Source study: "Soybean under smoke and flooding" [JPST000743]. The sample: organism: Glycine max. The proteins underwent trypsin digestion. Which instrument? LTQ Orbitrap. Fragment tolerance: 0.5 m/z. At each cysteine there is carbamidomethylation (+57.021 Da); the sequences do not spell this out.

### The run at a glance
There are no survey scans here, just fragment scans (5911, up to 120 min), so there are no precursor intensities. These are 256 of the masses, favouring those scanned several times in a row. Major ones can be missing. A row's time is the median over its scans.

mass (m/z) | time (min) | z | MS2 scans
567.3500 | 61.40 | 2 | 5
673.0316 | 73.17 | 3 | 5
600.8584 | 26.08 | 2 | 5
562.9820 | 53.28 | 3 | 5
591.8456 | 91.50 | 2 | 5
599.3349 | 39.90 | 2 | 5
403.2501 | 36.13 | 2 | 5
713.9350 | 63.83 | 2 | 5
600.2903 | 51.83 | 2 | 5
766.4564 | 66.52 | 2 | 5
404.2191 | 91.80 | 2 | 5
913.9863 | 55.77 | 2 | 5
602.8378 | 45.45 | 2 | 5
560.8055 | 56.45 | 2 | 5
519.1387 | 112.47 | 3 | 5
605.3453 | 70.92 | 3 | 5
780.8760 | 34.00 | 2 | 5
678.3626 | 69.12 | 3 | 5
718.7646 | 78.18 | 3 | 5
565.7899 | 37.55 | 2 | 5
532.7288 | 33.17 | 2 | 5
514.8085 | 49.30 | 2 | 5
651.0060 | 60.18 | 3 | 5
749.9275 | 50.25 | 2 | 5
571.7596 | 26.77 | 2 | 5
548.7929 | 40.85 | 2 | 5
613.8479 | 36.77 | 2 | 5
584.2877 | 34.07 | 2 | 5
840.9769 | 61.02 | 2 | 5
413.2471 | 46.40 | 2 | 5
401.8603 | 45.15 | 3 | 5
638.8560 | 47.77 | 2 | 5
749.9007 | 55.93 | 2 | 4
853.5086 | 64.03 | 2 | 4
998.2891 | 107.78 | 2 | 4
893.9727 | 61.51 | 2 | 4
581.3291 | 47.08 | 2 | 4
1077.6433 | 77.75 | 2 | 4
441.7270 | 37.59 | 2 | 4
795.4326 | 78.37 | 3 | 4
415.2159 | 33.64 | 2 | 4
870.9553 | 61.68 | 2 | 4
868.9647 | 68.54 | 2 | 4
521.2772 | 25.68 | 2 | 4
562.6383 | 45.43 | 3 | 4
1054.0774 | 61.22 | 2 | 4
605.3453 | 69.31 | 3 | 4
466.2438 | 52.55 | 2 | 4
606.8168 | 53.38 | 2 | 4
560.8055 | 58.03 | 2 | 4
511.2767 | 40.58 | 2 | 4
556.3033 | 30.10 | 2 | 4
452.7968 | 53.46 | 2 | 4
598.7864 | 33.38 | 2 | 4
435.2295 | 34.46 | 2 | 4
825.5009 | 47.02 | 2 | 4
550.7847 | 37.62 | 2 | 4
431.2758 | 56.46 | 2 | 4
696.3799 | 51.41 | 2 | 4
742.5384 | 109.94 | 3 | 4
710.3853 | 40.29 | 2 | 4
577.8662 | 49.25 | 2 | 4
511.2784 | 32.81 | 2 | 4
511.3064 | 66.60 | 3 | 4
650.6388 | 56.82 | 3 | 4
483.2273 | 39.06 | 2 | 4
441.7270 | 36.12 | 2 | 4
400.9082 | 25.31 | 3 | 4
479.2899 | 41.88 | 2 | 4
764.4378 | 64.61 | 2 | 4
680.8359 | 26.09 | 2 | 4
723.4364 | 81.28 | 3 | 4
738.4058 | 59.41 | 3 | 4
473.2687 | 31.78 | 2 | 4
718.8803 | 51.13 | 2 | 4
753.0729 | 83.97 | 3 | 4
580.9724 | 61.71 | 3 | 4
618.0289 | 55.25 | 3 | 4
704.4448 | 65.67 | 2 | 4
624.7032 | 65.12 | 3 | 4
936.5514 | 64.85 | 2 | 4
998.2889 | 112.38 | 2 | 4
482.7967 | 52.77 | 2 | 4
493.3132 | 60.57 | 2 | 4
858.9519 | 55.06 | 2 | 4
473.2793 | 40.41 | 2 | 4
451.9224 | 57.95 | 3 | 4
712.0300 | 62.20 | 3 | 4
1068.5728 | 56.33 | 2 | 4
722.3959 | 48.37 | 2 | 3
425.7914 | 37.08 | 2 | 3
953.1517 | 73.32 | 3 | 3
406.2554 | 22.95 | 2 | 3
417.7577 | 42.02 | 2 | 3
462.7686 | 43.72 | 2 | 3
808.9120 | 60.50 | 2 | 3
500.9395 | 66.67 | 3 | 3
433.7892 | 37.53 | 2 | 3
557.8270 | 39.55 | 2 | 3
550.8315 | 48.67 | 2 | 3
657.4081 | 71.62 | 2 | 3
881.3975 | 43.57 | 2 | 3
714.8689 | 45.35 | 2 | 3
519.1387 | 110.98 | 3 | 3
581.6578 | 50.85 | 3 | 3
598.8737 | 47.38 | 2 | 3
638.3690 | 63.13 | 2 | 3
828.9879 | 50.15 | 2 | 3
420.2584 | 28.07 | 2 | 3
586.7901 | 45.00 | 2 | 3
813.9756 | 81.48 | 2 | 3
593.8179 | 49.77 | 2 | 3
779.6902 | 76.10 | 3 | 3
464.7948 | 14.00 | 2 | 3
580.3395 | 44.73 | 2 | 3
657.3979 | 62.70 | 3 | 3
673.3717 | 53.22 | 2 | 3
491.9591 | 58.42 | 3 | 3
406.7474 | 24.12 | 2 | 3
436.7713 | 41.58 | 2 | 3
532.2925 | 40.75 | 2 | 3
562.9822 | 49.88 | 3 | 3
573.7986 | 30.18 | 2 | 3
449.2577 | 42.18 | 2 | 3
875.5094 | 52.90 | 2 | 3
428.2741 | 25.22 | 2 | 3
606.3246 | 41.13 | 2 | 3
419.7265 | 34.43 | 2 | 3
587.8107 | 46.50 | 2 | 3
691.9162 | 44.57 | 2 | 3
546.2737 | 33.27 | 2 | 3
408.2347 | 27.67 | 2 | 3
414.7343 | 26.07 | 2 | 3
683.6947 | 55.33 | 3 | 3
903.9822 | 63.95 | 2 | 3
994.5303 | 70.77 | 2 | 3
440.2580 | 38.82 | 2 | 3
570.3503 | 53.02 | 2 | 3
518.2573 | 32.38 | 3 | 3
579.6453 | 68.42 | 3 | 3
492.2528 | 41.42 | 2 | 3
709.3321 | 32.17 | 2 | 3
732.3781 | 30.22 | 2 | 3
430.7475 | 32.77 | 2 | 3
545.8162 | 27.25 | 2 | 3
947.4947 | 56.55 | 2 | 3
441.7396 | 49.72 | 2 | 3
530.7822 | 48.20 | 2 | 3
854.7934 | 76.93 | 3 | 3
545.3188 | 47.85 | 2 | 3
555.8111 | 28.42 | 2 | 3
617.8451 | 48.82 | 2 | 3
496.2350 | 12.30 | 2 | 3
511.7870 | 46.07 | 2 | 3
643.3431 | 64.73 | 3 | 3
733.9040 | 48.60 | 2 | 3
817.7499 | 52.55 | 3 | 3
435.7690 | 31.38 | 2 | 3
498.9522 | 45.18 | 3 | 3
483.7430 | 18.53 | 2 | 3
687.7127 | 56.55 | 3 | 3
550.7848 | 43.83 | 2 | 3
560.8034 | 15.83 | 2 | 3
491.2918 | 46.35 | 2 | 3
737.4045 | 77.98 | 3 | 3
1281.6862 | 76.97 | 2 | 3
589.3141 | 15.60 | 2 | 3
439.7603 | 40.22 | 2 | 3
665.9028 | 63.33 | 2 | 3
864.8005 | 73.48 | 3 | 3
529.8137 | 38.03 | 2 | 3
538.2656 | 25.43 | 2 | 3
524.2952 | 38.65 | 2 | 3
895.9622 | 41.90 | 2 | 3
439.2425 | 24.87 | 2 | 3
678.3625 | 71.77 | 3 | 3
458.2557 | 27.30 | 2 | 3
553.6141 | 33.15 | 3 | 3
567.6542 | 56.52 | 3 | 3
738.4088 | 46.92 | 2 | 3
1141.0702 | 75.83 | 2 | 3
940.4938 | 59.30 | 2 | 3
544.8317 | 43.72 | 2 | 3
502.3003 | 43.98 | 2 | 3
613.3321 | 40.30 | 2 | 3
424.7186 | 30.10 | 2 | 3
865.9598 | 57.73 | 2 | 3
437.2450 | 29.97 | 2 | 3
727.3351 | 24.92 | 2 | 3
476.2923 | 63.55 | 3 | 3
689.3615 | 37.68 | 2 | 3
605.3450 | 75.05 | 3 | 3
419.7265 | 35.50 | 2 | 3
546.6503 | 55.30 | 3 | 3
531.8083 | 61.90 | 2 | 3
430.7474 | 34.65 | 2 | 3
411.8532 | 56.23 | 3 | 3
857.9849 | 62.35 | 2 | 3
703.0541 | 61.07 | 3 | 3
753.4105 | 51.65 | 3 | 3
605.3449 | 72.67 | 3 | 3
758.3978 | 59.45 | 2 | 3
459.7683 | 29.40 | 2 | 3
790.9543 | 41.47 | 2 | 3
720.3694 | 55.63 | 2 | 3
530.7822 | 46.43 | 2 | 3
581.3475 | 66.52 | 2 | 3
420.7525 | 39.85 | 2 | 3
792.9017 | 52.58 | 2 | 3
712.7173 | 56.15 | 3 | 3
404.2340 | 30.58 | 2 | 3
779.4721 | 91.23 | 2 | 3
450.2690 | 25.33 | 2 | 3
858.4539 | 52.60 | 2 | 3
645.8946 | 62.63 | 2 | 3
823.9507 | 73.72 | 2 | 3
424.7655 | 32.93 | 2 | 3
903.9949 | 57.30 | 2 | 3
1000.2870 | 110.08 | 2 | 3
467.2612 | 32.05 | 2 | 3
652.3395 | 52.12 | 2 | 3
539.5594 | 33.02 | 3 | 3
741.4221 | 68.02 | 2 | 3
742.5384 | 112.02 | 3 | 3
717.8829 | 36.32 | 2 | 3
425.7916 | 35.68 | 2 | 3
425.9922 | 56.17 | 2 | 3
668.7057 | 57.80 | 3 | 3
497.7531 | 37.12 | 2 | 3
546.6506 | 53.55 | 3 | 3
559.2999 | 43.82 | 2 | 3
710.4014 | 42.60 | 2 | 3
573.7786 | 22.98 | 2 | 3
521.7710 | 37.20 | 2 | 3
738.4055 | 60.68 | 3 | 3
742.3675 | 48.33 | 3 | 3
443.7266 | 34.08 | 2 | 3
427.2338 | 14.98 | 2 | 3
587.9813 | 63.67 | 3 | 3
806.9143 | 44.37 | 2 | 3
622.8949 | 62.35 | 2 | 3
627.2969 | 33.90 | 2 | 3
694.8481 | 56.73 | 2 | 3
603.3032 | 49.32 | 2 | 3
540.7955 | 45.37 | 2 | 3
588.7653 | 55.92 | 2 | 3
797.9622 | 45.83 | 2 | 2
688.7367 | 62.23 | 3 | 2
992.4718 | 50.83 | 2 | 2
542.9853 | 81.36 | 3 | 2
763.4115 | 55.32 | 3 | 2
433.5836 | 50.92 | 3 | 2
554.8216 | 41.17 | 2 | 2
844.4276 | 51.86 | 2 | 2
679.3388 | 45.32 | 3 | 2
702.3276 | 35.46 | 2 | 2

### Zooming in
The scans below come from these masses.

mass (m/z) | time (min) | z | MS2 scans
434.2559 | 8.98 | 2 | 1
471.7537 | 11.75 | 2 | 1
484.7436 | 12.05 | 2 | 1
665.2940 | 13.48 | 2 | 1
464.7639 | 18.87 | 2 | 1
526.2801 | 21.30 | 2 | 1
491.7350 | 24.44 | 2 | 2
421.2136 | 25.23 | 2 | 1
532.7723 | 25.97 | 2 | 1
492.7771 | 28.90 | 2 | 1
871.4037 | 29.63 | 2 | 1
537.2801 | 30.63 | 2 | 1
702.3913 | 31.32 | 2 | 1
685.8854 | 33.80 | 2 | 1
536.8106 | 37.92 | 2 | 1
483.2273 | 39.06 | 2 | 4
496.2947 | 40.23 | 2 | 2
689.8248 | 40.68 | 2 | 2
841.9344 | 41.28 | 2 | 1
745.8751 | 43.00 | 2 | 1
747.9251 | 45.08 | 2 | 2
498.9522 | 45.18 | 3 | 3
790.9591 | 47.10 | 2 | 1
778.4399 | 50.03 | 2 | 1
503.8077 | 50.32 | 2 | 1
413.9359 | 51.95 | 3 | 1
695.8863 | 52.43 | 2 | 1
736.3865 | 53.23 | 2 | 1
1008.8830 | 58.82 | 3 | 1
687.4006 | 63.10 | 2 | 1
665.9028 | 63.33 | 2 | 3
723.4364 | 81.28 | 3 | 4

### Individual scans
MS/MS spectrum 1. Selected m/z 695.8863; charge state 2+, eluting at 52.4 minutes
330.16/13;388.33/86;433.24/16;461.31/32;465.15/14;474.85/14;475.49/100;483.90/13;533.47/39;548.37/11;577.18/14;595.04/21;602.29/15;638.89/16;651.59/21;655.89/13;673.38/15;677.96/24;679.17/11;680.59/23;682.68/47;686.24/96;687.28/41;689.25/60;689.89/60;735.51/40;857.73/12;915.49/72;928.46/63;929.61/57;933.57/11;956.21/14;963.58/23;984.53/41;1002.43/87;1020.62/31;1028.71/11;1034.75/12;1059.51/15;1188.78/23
Possible peptides: {"LELAEVFLSPSGK as its M+1 isotope": 0.99}
Annotated peaks:
m/z 388.33: y4
m/z 475.49: y5
m/z 638.89: y12²⁺
m/z 686.24: precursor-H2O²⁺
m/z 735.51: y7
m/z 915.49: b8
m/z 963.58: y9
m/z 984.53: b9-H2O
m/z 1002.43: b9
m/z 1034.75: y10

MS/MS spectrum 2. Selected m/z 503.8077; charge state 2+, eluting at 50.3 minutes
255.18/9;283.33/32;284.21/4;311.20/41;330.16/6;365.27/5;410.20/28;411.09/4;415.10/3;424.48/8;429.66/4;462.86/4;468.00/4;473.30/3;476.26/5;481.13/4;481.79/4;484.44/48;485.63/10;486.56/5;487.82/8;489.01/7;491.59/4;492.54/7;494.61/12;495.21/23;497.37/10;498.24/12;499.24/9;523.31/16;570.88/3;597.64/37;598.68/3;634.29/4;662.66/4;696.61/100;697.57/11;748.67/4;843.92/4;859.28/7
Possible peptides: {"YFVLPVIR": 0.98}
Annotated peaks:
m/z 283.33: a2
m/z 311.20: b2
m/z 410.20: b3
m/z 411.09: b3+i
m/z 484.44: y4
m/z 485.63: y4+i
m/z 495.21: precursor-H2O²⁺
m/z 523.31: b4
m/z 597.64: y5
m/z 598.68: y5+i
m/z 696.61: y6
m/z 697.57: y6+i

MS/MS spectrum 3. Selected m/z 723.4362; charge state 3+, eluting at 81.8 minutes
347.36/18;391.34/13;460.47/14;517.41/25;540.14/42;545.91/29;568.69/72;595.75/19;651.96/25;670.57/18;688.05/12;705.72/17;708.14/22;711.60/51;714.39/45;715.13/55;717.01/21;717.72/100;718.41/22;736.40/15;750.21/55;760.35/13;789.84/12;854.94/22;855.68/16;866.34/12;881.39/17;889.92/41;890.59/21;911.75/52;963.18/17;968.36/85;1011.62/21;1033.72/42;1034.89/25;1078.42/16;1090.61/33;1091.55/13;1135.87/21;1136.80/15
Possible peptides: {"ALGVDTIPVLVGPVTYLLLSK": 0.90}
Annotated peaks:
m/z 347.36: y3
m/z 460.47: y4
m/z 517.41: y9²⁺
m/z 540.14: b11²⁺
m/z 545.91: y10²⁺
m/z 568.69: b12²⁺
m/z 595.75: y11²⁺
m/z 651.96: y12²⁺
m/z 670.57: b7
m/z 708.14: b15-H2O²⁺
m/z 717.01: b15²⁺
m/z 736.40: y6
m/z 750.21: y14²⁺
m/z 789.84: b16-H2O²⁺
m/z 911.75: b18²⁺
m/z 968.36: b19²⁺
m/z 1011.62: b20²⁺
m/z 1033.72: y9
m/z 1034.89: y9+i
m/z 1090.61: y10
m/z 1091.55: y10+i
m/z 1135.87: b12
m/z 1136.80: b12+i

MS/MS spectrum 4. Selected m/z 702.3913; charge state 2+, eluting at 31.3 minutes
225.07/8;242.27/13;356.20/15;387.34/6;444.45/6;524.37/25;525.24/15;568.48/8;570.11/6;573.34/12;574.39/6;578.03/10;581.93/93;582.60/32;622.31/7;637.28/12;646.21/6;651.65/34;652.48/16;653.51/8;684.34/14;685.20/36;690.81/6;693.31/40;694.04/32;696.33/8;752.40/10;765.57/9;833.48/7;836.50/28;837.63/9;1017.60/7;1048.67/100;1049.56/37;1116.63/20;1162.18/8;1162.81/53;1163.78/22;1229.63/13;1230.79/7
Possible peptides: {"IQNPDALQHVLR": 0.99}
Annotated peaks:
m/z 225.07: b2-NH3
m/z 242.27: b2
m/z 356.20: b3
m/z 387.34: y3
m/z 524.37: y4
m/z 568.48: b5
m/z 581.93: y10²⁺
m/z 622.31: b6-NH3
m/z 646.21: y11²⁺
m/z 652.48: y5
m/z 653.51: y5+i
m/z 693.31: precursor-H2O²⁺
m/z 752.40: b7
m/z 765.57: y6
m/z 836.50: y7
m/z 837.63: y7+i
m/z 1017.60: b9
m/z 1048.67: y9
m/z 1049.56: y9+i
m/z 1116.63: b10
m/z 1162.81: y10
m/z 1163.78: y10+i
m/z 1229.63: b11
m/z 1230.79: b11+i

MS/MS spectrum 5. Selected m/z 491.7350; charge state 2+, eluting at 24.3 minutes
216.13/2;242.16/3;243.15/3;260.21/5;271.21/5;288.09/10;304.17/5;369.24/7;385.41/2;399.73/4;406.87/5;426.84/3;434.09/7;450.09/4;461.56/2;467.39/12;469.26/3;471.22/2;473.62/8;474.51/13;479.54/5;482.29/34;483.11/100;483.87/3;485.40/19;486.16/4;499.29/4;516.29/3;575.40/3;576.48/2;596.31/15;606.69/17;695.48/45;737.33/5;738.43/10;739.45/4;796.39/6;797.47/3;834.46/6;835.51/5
Possible peptides: {"WTVEYER": 0.99}
Annotated peaks:
m/z 260.21: a2
m/z 288.09: b2
m/z 304.17: y2
m/z 369.24: b3-H2O
m/z 467.39: y3
m/z 483.11: precursor-H2O²⁺
m/z 516.29: b4
m/z 596.31: y4
m/z 695.48: y5
m/z 796.39: y6
m/z 797.47: y6+i

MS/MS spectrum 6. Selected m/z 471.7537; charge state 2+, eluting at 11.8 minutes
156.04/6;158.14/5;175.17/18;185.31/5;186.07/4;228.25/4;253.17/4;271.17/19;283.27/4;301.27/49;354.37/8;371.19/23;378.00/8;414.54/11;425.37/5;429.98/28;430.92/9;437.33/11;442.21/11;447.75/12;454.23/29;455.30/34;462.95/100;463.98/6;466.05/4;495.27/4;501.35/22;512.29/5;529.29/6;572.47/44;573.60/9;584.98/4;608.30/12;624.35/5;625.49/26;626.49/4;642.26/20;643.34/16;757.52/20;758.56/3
Possible peptides: {"ANNAASLPGK": 0.99}
Annotated peaks:
m/z 158.14: a2
m/z 301.27: y3
m/z 354.37: b4-NH3
m/z 371.19: b4
m/z 414.54: y4
m/z 425.37: b5-NH3
m/z 442.21: b5
m/z 462.95: precursor-H2O²⁺
m/z 501.35: y5
m/z 512.29: b6-NH3
m/z 529.29: b6
m/z 572.47: y6
m/z 573.60: y6+i
m/z 624.35: b7-H2O
m/z 625.49: y7-H2O or b7-NH3
m/z 642.26: b7
m/z 757.52: y8
m/z 758.56: y8+i

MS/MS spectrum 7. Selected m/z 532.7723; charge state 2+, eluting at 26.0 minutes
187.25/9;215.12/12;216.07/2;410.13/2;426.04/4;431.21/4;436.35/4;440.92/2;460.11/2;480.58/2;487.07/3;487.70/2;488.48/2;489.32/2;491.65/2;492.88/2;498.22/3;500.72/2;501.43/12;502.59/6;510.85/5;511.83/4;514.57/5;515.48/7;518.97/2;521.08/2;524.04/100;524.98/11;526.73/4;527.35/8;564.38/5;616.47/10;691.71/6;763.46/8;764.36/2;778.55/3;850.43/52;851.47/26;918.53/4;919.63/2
Possible peptides: {"TLSFDPQTR": 0.98}
Annotated peaks:
m/z 187.25: a2
m/z 215.12: b2
m/z 431.21: b4-H2O
m/z 501.43: y4
m/z 524.04: precursor-H2O²⁺
m/z 564.38: b5
m/z 616.47: y5
m/z 763.46: y6
m/z 764.36: y6+i
m/z 850.43: y7
m/z 851.47: y7+i

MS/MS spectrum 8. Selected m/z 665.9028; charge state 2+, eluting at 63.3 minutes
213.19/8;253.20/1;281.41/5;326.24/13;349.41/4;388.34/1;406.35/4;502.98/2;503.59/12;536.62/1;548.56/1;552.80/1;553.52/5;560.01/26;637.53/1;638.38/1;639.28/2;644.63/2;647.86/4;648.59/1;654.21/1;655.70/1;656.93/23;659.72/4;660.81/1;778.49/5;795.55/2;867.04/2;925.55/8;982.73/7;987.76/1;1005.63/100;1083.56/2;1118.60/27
Possible peptides: {"VLLPLELFGTTK": 0.99}
Annotated peaks:
m/z 213.19: b2
m/z 326.24: b3
m/z 349.41: y3
m/z 406.35: y4
m/z 503.59: y9²⁺
m/z 553.52: y5
m/z 560.01: y10²⁺
m/z 656.93: precursor-H2O²⁺
m/z 795.55: y7
m/z 925.55: b8
m/z 982.73: b9
m/z 1005.63: y9
m/z 1083.56: b10
m/z 1118.60: y10

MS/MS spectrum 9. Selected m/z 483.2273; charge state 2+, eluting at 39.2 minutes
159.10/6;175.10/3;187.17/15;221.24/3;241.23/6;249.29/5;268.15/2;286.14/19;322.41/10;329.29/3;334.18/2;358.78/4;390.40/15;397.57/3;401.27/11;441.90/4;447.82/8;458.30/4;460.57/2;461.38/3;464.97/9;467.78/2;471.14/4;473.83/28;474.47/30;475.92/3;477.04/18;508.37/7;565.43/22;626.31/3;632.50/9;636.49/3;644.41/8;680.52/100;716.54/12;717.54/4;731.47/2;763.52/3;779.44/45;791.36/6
Possible peptides: {"DAVDGWFR": 0.99}
Annotated peaks:
m/z 175.10: y1
m/z 187.17: b2
m/z 268.15: b3-H2O
m/z 286.14: b3
m/z 322.41: y2
m/z 390.40: y6²⁺
m/z 401.27: b4
m/z 458.30: b5
m/z 474.47: precursor-H2O²⁺
m/z 508.37: y3
m/z 565.43: y4
m/z 626.31: b6-H2O
m/z 644.41: b6
m/z 680.52: y5
m/z 763.52: a7
m/z 779.44: y6
m/z 791.36: b7

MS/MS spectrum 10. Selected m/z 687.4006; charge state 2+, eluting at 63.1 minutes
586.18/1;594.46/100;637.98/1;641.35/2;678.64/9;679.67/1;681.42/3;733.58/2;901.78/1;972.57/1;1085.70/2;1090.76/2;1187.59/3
Possible peptides: {"VSPPLFFLALNR": 0.99}
Annotated peaks:
m/z 594.46: y10²⁺
m/z 678.64: precursor-H2O²⁺
m/z 972.57: b9
m/z 1085.70: b10
m/z 1187.59: y10

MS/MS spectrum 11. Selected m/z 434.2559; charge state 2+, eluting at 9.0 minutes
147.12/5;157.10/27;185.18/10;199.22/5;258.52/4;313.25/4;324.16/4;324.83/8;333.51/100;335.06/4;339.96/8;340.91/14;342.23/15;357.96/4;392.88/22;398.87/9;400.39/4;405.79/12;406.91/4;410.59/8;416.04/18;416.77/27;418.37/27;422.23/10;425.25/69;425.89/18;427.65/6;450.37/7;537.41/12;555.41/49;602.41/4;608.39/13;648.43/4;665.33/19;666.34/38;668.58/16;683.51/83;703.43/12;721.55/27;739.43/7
Possible peptides: {"AIQHGTLK": 0.99}
Annotated peaks:
m/z 147.12: y1
m/z 185.18: b2
m/z 313.25: b3
m/z 333.51: y6-H2O²⁺
m/z 342.23: y6²⁺
m/z 398.87: y7²⁺
m/z 400.39: y4-H2O
m/z 418.37: y4
m/z 425.25: precursor-H2O²⁺
m/z 450.37: b4
m/z 537.41: y5-H2O
m/z 555.41: y5
m/z 608.39: b6
m/z 683.51: y6
m/z 703.43: b7-H2O
m/z 721.55: b7

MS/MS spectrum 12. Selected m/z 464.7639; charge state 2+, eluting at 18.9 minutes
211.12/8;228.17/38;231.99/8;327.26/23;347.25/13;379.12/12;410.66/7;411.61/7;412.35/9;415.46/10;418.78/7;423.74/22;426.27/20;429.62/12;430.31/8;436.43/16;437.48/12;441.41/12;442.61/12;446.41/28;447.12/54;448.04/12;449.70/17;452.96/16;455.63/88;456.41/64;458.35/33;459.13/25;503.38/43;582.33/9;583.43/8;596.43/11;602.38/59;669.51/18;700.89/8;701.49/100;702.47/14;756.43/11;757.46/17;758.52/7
Possible peptides: {"VQVVGVDGR": 0.99}
Annotated peaks:
m/z 211.12: b2-NH3
m/z 228.17: b2
m/z 327.26: b3
m/z 347.25: y3
m/z 415.46: y8²⁺
m/z 426.27: b4
m/z 446.41: y4
m/z 455.63: precursor-H2O²⁺
m/z 503.38: y5
m/z 582.33: b6
m/z 602.38: y6
m/z 701.49: y7
m/z 702.47: y7+i

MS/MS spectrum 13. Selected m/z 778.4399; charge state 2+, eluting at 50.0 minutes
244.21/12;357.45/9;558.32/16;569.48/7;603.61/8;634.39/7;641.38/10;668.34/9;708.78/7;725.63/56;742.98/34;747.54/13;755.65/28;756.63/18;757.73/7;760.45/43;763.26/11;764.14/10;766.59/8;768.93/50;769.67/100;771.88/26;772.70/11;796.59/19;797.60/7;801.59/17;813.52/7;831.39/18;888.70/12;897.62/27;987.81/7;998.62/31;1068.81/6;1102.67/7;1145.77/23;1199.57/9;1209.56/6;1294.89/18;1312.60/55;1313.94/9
Possible peptides: {"APELFTTAPSLAIPK": 0.99}
Annotated peaks:
m/z 244.21: y2
m/z 357.45: y3
m/z 558.32: b5
m/z 641.38: b6-H2O
m/z 725.63: y7
m/z 742.98: y14²⁺
m/z 760.45: b7
m/z 769.67: precursor-H2O²⁺
m/z 796.59: y8
m/z 797.60: y8+i
m/z 813.52: b8-H2O
m/z 831.39: b8
m/z 897.62: y9
m/z 998.62: y10
m/z 1145.77: y11
m/z 1199.57: b12
m/z 1294.89: b13-H2O
m/z 1312.60: b13

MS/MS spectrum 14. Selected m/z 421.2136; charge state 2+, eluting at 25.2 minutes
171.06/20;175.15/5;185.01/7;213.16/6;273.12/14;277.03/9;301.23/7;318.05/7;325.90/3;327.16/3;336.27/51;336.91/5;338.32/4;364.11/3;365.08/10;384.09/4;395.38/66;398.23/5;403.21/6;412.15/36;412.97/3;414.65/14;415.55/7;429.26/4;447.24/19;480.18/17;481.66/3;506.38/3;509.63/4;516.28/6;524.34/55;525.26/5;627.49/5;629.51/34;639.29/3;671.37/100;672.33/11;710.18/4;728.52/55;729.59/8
Possible peptides: {"LGFEGYR": 0.99}
Annotated peaks:
m/z 171.06: b2
m/z 175.15: y1
m/z 336.27: y5²⁺
m/z 338.32: y2
m/z 365.08: y6²⁺
m/z 395.38: y3
m/z 412.15: precursor-H2O²⁺
m/z 429.26: b4-H2O
m/z 447.24: b4
m/z 506.38: y4-H2O
m/z 524.34: y4
m/z 525.26: y4+i
m/z 671.37: y5
m/z 672.33: y5+i
m/z 728.52: y6
m/z 729.59: y6+i

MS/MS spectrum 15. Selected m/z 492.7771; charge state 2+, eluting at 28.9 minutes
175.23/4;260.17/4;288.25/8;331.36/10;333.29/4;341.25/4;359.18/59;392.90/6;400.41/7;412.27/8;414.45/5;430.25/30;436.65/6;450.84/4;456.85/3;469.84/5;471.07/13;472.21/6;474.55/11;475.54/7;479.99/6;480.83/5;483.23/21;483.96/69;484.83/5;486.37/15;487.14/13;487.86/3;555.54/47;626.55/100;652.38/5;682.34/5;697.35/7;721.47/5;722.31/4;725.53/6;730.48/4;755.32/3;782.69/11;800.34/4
Possible peptides: {"DSGVAPGILR": 0.99}
Annotated peaks:
m/z 260.17: b3
m/z 288.25: y2
m/z 331.36: a4
m/z 341.25: b4-H2O
m/z 359.18: b4
m/z 412.27: b5-H2O
m/z 430.25: b5
m/z 483.96: precursor-H2O²⁺
m/z 555.54: y5
m/z 626.55: y6
m/z 697.35: b8
m/z 725.53: y7
m/z 782.69: y8

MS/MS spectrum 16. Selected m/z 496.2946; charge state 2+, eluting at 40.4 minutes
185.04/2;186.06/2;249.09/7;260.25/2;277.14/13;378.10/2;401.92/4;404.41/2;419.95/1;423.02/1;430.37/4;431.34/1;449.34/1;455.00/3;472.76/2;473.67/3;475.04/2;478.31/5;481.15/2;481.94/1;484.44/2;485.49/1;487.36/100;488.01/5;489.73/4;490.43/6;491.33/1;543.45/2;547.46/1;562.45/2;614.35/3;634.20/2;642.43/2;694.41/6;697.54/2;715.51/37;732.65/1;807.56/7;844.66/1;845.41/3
Possible peptides: {"FETAIGILK": 0.99}
Annotated peaks:
m/z 249.09: a2
m/z 260.25: y2
m/z 277.14: b2
m/z 430.37: y4
m/z 487.36: precursor-H2O²⁺
m/z 543.45: y5
m/z 614.35: y6
m/z 715.51: y7
m/z 845.41: b8

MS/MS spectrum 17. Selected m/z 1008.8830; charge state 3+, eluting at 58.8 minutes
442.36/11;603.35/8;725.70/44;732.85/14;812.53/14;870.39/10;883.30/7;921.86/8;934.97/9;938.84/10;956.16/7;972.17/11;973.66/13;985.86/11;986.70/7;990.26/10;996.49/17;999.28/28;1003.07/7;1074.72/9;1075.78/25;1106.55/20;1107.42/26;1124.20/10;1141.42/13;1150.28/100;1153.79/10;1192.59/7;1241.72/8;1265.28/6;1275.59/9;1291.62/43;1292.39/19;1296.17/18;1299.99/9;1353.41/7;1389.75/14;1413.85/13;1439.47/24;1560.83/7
Possible peptides: {"ILTGGSVLESGGNFVQPTIVEISPDAPVVK as its M+1 isotope": 0.60}
Annotated peaks:
m/z 442.36: y4 or b5
m/z 725.70: y7
m/z 812.53: y8
m/z 985.86: b20²⁺
m/z 1106.55: b22²⁺
m/z 1141.42: b23-H2O²⁺
m/z 1150.28: b23²⁺
m/z 1153.79: y11
m/z 1291.62: y25²⁺ or b26²⁺
m/z 1389.75: b28²⁺
m/z 1413.85: b15-H2O
m/z 1439.47: b29²⁺

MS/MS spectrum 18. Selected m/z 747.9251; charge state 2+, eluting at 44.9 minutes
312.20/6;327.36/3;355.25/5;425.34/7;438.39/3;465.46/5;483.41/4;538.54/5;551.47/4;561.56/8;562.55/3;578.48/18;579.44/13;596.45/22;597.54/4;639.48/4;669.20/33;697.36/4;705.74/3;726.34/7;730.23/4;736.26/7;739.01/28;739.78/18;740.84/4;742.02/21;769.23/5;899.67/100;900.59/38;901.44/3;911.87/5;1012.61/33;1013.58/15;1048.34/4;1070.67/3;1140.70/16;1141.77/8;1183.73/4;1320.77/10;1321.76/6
Possible peptides: {"TGPVQLPYTLLHR": 0.99}
Annotated peaks:
m/z 312.20: y2
m/z 327.36: a4
m/z 355.25: b4
m/z 425.34: y3
m/z 483.41: b5
m/z 538.54: y4
m/z 578.48: b6-H2O
m/z 596.45: b6
m/z 597.54: b6+i
m/z 639.48: y5
m/z 669.20: y11²⁺
m/z 697.36: y12²⁺
m/z 739.01: precursor-H2O²⁺
m/z 899.67: y7
m/z 900.59: y7+i
m/z 1012.61: y8
m/z 1013.58: y8+i
m/z 1070.67: b10
m/z 1140.70: y9
m/z 1141.77: y9+i
m/z 1183.73: b11
m/z 1320.77: b12
m/z 1321.76: b12+i

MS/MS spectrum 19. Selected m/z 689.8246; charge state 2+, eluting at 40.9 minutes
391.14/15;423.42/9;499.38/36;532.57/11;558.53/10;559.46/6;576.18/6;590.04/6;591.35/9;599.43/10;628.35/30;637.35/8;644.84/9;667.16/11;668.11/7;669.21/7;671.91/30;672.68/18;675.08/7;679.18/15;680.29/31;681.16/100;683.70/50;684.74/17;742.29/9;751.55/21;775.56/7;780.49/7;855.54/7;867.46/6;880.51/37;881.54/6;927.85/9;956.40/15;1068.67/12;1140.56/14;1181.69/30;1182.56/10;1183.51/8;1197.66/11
Possible peptides: {"HWVTLNEPYGY": 0.99}
Annotated peaks:
m/z 423.42: b3
m/z 499.38: y4
m/z 599.43: b10²⁺
m/z 628.35: y5
m/z 637.35: b5
m/z 681.16: precursor-H2O²⁺
m/z 742.29: y6
m/z 751.55: b6
m/z 855.54: y7
m/z 880.51: b7
m/z 881.54: b7+i
m/z 956.40: y8
m/z 1140.56: b9
m/z 1197.66: b10

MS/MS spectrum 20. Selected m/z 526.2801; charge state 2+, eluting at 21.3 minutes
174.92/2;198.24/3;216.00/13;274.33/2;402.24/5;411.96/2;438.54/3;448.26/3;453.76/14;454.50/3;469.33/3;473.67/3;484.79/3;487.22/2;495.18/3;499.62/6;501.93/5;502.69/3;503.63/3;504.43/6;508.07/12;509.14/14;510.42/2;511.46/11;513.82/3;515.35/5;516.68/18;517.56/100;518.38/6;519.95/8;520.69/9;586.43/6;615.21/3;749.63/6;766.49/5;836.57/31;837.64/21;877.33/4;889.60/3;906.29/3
Possible peptides: {"SQSYALQVR": 0.99}
Annotated peaks:
m/z 198.24: b2-H2O
m/z 216.00: b2
m/z 274.33: y2
m/z 402.24: y3
m/z 448.26: b4-H2O
m/z 509.14: a5
m/z 515.35: y4
m/z 517.56: precursor-H2O²⁺
m/z 586.43: y5
m/z 749.63: y6
m/z 836.57: y7
m/z 837.64: y7+i
m/z 877.33: b8

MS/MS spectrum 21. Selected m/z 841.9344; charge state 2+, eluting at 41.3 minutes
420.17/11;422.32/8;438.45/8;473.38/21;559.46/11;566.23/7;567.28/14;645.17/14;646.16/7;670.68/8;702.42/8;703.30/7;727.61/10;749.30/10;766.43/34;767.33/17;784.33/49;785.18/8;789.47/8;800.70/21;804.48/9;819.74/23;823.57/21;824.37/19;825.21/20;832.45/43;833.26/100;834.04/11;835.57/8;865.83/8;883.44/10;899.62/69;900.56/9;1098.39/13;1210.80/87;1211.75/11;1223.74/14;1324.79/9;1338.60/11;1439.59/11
Possible peptides: {"DNENPTIVQIVDTPK": 0.99}
Annotated peaks:
m/z 473.38: b4
m/z 559.46: y5
m/z 727.61: y13²⁺
m/z 766.43: b7-H2O
m/z 767.33: b7-H2O+i
m/z 784.33: b7
m/z 785.18: b7+i
m/z 800.70: y7
m/z 833.26: precursor-H2O²⁺
m/z 883.44: b8
m/z 899.62: y8
m/z 900.56: y8+i
m/z 1210.80: y11
m/z 1211.75: y11+i
m/z 1223.74: b11
m/z 1324.79: y12
m/z 1338.60: b12
m/z 1439.59: b13

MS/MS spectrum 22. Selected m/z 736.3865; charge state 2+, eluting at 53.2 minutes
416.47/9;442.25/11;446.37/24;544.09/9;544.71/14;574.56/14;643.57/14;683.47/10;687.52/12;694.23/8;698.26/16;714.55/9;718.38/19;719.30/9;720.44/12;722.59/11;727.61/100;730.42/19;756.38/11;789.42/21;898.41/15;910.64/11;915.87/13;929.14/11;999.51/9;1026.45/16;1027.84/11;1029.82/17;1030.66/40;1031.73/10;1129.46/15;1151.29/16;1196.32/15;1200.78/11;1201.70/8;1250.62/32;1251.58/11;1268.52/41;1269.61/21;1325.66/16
Possible peptides: {"DGVAVDDLIQGLEK": 0.99}
Annotated peaks:
m/z 442.25: b5
m/z 446.37: y4
m/z 574.56: y5
m/z 687.52: y6
m/z 727.61: precursor-H2O²⁺
m/z 898.41: b9
m/z 1026.45: b10
m/z 1030.66: y9
m/z 1031.73: y9+i
m/z 1129.46: y10
m/z 1200.78: y11
m/z 1201.70: y11+i
m/z 1325.66: b13

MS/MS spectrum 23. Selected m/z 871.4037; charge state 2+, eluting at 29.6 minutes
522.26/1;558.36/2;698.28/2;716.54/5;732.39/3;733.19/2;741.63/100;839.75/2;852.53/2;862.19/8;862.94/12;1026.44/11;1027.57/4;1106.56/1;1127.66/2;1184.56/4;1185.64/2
Possible peptides: {"FIPAEGTPEYDEM[+15.9949]VK": 0.90}
Annotated peaks:
m/z 522.26: y4
m/z 558.36: b5
m/z 698.28: b7-H2O
m/z 716.54: b7
m/z 732.39: y13-H2O²⁺
m/z 741.63: y13²⁺
m/z 1026.44: y8
m/z 1027.57: y8+i
m/z 1184.56: y10
m/z 1185.64: y10+i

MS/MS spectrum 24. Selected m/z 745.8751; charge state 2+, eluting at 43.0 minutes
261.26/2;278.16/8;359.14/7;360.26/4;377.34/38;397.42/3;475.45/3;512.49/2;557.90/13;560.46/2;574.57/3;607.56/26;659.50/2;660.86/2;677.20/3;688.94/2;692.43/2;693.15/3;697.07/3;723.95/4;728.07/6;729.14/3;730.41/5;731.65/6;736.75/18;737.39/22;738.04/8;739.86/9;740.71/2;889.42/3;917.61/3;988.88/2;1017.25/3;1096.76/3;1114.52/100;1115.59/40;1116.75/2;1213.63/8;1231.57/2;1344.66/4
Possible peptides: {"NYVPTWAFDHIK": 0.99}
Annotated peaks:
m/z 278.16: b2
m/z 359.14: b3-H2O
m/z 377.34: b3
m/z 397.42: y3
m/z 512.49: y4
m/z 557.90: y9²⁺
m/z 607.56: y10²⁺
m/z 659.50: y5
m/z 688.94: y11²⁺
m/z 730.41: y6
m/z 736.75: precursor-H2O²⁺
m/z 1114.52: y9
m/z 1115.59: y9+i
m/z 1213.63: y10
m/z 1231.57: b10
m/z 1344.66: b11

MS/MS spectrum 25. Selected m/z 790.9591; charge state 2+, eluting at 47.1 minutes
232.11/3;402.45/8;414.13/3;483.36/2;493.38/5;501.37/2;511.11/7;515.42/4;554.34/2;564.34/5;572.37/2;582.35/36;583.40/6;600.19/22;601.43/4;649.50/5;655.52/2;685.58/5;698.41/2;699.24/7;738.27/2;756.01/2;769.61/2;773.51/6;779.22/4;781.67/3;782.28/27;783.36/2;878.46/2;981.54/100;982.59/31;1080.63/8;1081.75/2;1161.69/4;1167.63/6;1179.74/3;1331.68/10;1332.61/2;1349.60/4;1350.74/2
Possible peptides: {"AITGASVPAQGLLGLGR": 0.99}
Annotated peaks:
m/z 232.11: y2
m/z 402.45: y4
m/z 414.13: b5
m/z 483.36: b6-H2O
m/z 501.37: b6
m/z 515.42: y5
m/z 572.37: a7
m/z 582.35: b7-H2O
m/z 583.40: b7-H2O+i
m/z 600.19: b7
m/z 685.58: y7
m/z 878.46: b10-H2O
m/z 981.54: y10
m/z 982.59: y10+i
m/z 1080.63: y11
m/z 1081.75: y11+i
m/z 1161.69: b13-H2O
m/z 1167.63: y12
m/z 1179.74: b13
m/z 1331.68: b15-H2O
m/z 1349.60: b15
m/z 1350.74: b15+i

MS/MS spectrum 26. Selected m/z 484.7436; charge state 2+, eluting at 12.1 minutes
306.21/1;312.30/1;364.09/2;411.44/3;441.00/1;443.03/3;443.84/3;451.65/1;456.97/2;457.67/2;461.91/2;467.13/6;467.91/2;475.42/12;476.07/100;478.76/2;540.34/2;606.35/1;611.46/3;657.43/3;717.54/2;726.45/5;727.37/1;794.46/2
Possible peptides: {"ELDAEVHR": 0.99}
Annotated peaks:
m/z 312.30: y2
m/z 476.07: precursor-H2O²⁺
m/z 611.46: y5
m/z 657.43: b6
m/z 726.45: y6
m/z 727.37: y6+i
m/z 794.46: b7

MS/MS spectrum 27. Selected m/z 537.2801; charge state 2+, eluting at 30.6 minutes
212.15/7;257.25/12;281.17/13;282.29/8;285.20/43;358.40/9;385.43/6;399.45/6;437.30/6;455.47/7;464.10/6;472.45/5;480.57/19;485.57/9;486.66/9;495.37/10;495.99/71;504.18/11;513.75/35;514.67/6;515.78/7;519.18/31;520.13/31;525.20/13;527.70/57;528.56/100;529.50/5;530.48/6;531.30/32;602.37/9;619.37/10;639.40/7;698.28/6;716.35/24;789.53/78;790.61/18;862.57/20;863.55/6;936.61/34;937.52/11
Possible peptides: {"HFGLFNPNK": 0.99}
Annotated peaks:
m/z 257.25: a2
m/z 285.20: b2
m/z 358.40: y3
m/z 437.30: b4-H2O
m/z 472.45: y4
m/z 528.56: precursor-H2O²⁺
m/z 602.37: b5
m/z 619.37: y5
m/z 698.28: b6-H2O
m/z 716.35: b6
m/z 789.53: y7
m/z 790.61: y7+i
m/z 936.61: y8
m/z 937.52: y8+i

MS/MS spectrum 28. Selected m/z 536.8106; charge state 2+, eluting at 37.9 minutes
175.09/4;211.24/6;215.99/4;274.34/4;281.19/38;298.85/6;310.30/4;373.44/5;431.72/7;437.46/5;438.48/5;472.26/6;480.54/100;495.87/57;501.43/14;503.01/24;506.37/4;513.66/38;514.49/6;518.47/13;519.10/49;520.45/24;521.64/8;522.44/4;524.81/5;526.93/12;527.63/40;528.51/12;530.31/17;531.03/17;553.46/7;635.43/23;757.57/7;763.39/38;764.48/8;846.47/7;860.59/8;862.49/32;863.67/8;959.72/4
Possible peptides: {"LPVQDFVVR": 0.99}
Annotated peaks:
m/z 175.09: y1
m/z 211.24: b2
m/z 274.34: y2
m/z 310.30: b3
m/z 373.44: y3
m/z 431.72: y7²⁺
m/z 480.54: y8²⁺
m/z 520.45: y4
m/z 521.64: y4+i
m/z 527.63: precursor-H2O²⁺
m/z 553.46: b5
m/z 635.43: y5
m/z 763.39: y6
m/z 764.48: y6+i
m/z 862.49: y7
m/z 863.67: y7+i
m/z 959.72: y8

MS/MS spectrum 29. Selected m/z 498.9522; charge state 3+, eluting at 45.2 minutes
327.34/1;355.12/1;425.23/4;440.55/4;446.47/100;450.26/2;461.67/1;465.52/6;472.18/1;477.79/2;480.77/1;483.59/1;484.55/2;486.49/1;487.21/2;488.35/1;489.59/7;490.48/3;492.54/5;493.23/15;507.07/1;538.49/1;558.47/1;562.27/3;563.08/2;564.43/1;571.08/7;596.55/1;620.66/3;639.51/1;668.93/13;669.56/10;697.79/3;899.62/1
Same neutral mass as scan 18, in a different charge state and at about the same time. The peaks in common include scan 18's y3, y11²⁺ and y12²⁺.
Possible peptides: {"TGPVQLPYTLLHR": 0.99}
Annotated peaks:
m/z 425.23: y3
m/z 446.47: y11³⁺
m/z 493.23: precursor-H2O³⁺
m/z 571.08: y9²⁺
m/z 620.66: y10²⁺
m/z 668.93: y11²⁺
m/z 697.79: y12²⁺

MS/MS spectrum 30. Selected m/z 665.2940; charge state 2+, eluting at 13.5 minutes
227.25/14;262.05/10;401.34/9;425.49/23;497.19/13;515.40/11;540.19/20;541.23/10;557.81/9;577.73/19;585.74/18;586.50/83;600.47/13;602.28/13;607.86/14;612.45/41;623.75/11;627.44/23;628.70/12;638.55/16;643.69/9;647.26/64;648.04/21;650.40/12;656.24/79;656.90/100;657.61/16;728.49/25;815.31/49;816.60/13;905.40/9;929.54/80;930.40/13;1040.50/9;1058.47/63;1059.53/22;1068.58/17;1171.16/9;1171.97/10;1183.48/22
Possible peptides: {"SAIENSTSDYDK": 0.99}
Annotated peaks:
m/z 262.05: y2
m/z 401.34: b4
m/z 425.49: y3
m/z 497.19: b5-H2O
m/z 515.40: b5
m/z 540.19: y4
m/z 586.50: y10²⁺
m/z 602.28: b6
m/z 627.44: y5
m/z 656.24: precursor-H2O²⁺
m/z 728.49: y6
m/z 815.31: y7
m/z 905.40: b9
m/z 929.54: y8
m/z 930.40: y8+i
m/z 1040.50: y9-H2O or a10
m/z 1058.47: y9
m/z 1059.53: y9+i
m/z 1068.58: b10
m/z 1183.48: b11

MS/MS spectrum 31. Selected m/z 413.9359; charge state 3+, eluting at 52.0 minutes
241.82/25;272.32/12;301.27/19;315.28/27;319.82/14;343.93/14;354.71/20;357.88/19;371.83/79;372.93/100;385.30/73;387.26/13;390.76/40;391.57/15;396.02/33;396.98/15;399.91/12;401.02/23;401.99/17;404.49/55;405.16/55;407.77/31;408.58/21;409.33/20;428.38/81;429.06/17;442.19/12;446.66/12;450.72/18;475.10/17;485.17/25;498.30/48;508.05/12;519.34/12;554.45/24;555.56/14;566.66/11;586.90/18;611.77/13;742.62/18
Possible peptides: {"LHPALPLLIPR": 0.70}
Annotated peaks:
m/z 272.32: y2
m/z 315.28: b6²⁺
m/z 354.71: y6²⁺
m/z 371.83: b7²⁺
m/z 385.30: y3
m/z 428.38: b8²⁺
m/z 485.17: b9²⁺
m/z 498.30: y4
m/z 742.62: b7

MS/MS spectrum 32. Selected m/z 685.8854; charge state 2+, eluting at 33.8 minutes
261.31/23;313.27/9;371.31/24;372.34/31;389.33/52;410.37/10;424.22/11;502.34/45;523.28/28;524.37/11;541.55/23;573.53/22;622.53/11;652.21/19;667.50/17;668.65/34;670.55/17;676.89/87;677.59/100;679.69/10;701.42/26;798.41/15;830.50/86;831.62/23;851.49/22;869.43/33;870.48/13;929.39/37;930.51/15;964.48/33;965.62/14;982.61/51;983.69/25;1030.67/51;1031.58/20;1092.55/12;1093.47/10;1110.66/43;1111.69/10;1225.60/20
Possible peptides: {"LGGLTVEQAIQNK": 0.99}
Annotated peaks:
m/z 261.31: y2
m/z 313.27: a4
m/z 371.31: y3-H2O
m/z 389.33: y3
m/z 424.22: b5-H2O
m/z 502.34: y4
m/z 523.28: b6-H2O
m/z 524.37: b6-H2O+i
m/z 541.55: b6
m/z 573.53: y5
m/z 670.55: b7
m/z 676.89: precursor-H2O²⁺
m/z 701.42: y6
m/z 798.41: b8
m/z 830.50: y7
m/z 831.62: y7+i
m/z 851.49: b9-H2O
m/z 869.43: b9
m/z 870.48: b9+i
m/z 929.39: y8
m/z 930.51: y8+i
m/z 982.61: b10
m/z 983.69: b10+i
m/z 1030.67: y9
m/z 1031.58: y9+i
m/z 1092.55: b11-H2O
m/z 1110.66: b11
m/z 1111.69: b11+i

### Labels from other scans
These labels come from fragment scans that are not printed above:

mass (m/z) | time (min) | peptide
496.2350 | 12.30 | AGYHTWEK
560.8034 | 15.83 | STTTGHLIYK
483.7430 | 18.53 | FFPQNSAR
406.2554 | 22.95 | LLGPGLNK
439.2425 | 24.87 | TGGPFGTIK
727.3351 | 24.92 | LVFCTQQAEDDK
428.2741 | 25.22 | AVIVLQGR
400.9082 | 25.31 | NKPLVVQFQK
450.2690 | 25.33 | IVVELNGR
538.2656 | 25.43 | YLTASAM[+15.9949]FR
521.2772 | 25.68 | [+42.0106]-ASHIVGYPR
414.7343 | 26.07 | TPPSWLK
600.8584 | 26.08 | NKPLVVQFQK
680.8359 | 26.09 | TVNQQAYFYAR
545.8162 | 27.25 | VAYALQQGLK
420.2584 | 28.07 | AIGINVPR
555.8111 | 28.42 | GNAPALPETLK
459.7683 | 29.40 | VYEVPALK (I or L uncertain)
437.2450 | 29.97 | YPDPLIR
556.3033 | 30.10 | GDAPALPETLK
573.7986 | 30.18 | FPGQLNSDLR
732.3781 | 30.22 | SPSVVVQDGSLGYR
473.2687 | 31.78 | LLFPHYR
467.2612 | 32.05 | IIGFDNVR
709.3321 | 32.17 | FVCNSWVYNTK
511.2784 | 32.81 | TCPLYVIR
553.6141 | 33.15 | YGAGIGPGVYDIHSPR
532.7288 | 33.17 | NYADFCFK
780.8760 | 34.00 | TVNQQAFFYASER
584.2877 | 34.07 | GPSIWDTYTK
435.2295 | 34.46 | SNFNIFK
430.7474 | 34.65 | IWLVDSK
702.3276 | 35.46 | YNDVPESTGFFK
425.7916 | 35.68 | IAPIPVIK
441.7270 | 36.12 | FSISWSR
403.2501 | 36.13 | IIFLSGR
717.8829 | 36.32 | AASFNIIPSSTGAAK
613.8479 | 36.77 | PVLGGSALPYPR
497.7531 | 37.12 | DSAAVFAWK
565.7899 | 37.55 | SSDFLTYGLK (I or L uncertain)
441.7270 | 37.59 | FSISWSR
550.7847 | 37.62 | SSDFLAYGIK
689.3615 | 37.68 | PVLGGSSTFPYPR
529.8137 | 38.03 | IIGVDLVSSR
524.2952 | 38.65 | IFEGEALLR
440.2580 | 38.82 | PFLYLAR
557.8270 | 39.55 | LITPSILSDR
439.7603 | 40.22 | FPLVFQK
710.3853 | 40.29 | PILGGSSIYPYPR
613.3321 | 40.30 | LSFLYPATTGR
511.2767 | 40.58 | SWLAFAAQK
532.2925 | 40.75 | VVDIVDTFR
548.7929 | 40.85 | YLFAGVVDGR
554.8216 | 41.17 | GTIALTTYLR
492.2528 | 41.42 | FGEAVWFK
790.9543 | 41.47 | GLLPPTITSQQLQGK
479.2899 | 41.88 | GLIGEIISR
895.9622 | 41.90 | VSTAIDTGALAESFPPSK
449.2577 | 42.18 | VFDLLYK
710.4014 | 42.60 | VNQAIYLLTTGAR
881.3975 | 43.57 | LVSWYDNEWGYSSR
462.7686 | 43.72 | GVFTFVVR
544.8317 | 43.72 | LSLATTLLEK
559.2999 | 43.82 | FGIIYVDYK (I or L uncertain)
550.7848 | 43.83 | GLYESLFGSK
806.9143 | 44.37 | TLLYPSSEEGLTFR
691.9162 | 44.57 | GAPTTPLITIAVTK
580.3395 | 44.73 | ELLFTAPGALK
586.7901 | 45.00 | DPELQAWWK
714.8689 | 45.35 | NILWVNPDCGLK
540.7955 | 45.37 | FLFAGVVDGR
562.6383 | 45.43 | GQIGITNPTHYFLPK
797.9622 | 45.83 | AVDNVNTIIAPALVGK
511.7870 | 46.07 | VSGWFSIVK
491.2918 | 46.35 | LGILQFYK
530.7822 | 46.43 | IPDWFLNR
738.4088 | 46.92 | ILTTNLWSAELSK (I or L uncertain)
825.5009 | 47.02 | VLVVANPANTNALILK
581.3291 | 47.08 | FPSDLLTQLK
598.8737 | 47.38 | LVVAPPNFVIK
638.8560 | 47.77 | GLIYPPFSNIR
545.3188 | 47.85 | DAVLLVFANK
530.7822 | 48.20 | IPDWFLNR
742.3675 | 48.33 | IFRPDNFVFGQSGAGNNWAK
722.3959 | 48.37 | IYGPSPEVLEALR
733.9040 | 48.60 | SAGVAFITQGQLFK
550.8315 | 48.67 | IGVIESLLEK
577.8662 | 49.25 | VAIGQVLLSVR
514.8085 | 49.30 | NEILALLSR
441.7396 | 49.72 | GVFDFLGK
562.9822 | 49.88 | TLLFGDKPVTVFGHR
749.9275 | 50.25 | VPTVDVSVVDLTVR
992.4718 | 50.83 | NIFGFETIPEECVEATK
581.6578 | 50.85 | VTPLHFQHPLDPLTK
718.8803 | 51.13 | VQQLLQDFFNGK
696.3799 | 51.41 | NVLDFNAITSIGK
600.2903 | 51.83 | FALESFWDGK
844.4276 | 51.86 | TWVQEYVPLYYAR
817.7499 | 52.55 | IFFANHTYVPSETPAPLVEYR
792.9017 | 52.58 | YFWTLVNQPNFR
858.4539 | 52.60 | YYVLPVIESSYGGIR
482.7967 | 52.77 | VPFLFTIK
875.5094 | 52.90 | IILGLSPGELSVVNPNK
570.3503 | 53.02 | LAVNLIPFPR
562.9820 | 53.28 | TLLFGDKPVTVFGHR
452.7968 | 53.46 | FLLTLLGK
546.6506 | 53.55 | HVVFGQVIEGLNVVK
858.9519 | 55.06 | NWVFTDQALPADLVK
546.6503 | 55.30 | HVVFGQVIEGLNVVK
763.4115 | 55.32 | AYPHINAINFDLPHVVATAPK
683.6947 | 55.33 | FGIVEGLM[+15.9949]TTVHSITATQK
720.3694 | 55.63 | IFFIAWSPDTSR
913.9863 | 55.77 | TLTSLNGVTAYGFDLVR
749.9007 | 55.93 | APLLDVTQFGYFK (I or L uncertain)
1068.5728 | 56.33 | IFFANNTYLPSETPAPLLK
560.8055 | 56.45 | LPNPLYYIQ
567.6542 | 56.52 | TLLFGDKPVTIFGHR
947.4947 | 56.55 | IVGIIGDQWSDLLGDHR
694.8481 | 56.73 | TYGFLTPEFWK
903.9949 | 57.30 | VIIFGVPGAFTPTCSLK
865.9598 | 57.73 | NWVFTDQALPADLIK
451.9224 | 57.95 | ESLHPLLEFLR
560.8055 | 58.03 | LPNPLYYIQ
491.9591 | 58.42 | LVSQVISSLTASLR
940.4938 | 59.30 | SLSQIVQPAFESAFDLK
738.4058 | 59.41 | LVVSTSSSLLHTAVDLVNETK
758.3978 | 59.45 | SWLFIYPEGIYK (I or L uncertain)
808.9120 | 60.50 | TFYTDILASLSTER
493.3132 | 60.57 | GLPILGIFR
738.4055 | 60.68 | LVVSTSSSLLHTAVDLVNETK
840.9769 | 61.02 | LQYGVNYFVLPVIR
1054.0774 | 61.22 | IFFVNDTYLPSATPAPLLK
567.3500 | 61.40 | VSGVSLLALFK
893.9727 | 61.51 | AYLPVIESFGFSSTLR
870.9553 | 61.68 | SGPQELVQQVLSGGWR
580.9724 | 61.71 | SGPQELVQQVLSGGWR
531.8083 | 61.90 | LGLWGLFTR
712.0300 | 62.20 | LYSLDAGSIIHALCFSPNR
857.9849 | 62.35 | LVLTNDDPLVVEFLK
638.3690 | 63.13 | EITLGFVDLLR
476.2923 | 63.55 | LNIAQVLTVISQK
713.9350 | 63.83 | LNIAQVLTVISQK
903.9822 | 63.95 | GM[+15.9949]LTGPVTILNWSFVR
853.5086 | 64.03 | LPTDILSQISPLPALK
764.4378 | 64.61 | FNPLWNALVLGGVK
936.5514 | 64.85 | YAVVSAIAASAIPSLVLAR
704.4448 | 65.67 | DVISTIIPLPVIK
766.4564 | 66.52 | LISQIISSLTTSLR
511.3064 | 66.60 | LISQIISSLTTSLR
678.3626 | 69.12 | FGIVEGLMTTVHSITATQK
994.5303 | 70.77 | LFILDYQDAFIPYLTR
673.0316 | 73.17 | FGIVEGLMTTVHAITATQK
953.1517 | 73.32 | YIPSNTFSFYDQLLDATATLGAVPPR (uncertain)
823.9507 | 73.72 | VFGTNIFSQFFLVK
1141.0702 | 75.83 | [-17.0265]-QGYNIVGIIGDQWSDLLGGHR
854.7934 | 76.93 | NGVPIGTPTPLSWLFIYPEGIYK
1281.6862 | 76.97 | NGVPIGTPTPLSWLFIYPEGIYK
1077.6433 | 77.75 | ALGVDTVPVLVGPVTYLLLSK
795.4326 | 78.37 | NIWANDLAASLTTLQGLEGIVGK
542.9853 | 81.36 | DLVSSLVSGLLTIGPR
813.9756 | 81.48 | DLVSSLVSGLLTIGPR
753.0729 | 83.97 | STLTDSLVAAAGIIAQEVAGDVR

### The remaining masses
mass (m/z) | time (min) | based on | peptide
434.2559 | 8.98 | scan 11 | AIQHGTLK
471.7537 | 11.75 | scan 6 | ANNAASLPGK
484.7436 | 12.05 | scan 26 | ELDAEVHR
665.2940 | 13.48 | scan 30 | SAIENSTSDYDK
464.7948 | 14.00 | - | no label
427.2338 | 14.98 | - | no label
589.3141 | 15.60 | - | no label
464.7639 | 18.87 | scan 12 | VQVVGVDGR
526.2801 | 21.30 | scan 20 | SQSYALQVR
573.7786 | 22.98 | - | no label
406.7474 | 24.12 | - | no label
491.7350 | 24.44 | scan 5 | WTVEYER
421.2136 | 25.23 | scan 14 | LGFEGYR
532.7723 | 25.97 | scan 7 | TLSFDPQTR
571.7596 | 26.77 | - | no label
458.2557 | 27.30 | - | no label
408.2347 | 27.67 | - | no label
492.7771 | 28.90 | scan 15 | DSGVAPGILR
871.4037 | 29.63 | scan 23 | FIPAEGTPEYDEM[+15.9949]VK
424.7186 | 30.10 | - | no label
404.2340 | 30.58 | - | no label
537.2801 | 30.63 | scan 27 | HFGLFNPNK
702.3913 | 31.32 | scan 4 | IQNPDALQHVLR
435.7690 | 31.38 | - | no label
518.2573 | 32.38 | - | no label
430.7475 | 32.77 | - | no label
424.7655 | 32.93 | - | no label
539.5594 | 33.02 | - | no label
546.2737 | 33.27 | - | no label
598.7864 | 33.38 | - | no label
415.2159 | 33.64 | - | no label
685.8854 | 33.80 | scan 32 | LGGLTVEQAIQNK
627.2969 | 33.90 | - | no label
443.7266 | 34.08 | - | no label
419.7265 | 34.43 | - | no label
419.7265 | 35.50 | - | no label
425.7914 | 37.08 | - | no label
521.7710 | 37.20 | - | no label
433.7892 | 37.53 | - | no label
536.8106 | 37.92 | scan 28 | LPVQDFVVR
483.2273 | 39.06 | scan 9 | DAVDGWFR
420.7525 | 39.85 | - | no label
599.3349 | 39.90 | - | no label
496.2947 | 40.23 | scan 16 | FETAIGILK
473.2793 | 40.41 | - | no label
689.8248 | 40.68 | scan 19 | HWVTLNEPYGY
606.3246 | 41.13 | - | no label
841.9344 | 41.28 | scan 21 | DNENPTIVQIVDTPK
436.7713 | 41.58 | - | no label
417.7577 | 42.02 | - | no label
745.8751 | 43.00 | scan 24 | NYVPTWAFDHIK
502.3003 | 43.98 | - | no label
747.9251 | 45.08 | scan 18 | TGPVQLPYTLLHR
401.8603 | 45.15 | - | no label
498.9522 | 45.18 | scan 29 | TGPVQLPYTLLHR
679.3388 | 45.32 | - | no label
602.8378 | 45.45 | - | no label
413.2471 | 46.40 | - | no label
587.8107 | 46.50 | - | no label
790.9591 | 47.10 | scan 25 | AITGASVPAQGLLGLGR
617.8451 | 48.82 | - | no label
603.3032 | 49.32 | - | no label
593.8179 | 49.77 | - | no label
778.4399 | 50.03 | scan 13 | APELFTTAPSLAIPK
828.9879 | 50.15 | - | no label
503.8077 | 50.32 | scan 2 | YFVLPVIR
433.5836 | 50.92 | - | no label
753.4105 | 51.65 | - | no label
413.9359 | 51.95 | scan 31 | LHPALPLLIPR (uncertain)
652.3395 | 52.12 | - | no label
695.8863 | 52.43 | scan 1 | LELAEVFLSPSGK as its M+1 isotope
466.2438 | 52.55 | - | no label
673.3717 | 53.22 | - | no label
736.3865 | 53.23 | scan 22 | DGVAVDDLIQGLEK
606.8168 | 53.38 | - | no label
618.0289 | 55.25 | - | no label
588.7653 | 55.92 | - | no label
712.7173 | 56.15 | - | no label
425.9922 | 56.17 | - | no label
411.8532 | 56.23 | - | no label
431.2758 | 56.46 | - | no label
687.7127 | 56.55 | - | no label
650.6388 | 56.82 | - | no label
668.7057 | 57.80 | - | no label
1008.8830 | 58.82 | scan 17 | ILTGGSVLESGGNFVQPTIVEISPDAPVVK as its M+1 isotope (uncertain)
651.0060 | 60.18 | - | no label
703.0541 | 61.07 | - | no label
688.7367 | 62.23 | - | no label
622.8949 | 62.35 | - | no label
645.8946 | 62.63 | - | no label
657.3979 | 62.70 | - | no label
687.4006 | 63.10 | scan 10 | VSPPLFFLALNR
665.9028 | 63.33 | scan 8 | VLLPLELFGTTK
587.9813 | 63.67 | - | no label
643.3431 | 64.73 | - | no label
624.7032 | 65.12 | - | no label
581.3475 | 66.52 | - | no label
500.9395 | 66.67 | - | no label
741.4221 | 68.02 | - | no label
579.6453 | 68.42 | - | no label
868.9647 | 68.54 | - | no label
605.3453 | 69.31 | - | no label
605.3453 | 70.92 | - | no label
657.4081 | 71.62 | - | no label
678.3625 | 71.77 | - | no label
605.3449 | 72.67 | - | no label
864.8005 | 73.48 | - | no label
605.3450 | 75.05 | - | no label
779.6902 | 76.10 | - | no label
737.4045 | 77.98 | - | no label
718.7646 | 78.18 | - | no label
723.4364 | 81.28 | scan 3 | ALGVDTIPVLVGPVTYLLLSK
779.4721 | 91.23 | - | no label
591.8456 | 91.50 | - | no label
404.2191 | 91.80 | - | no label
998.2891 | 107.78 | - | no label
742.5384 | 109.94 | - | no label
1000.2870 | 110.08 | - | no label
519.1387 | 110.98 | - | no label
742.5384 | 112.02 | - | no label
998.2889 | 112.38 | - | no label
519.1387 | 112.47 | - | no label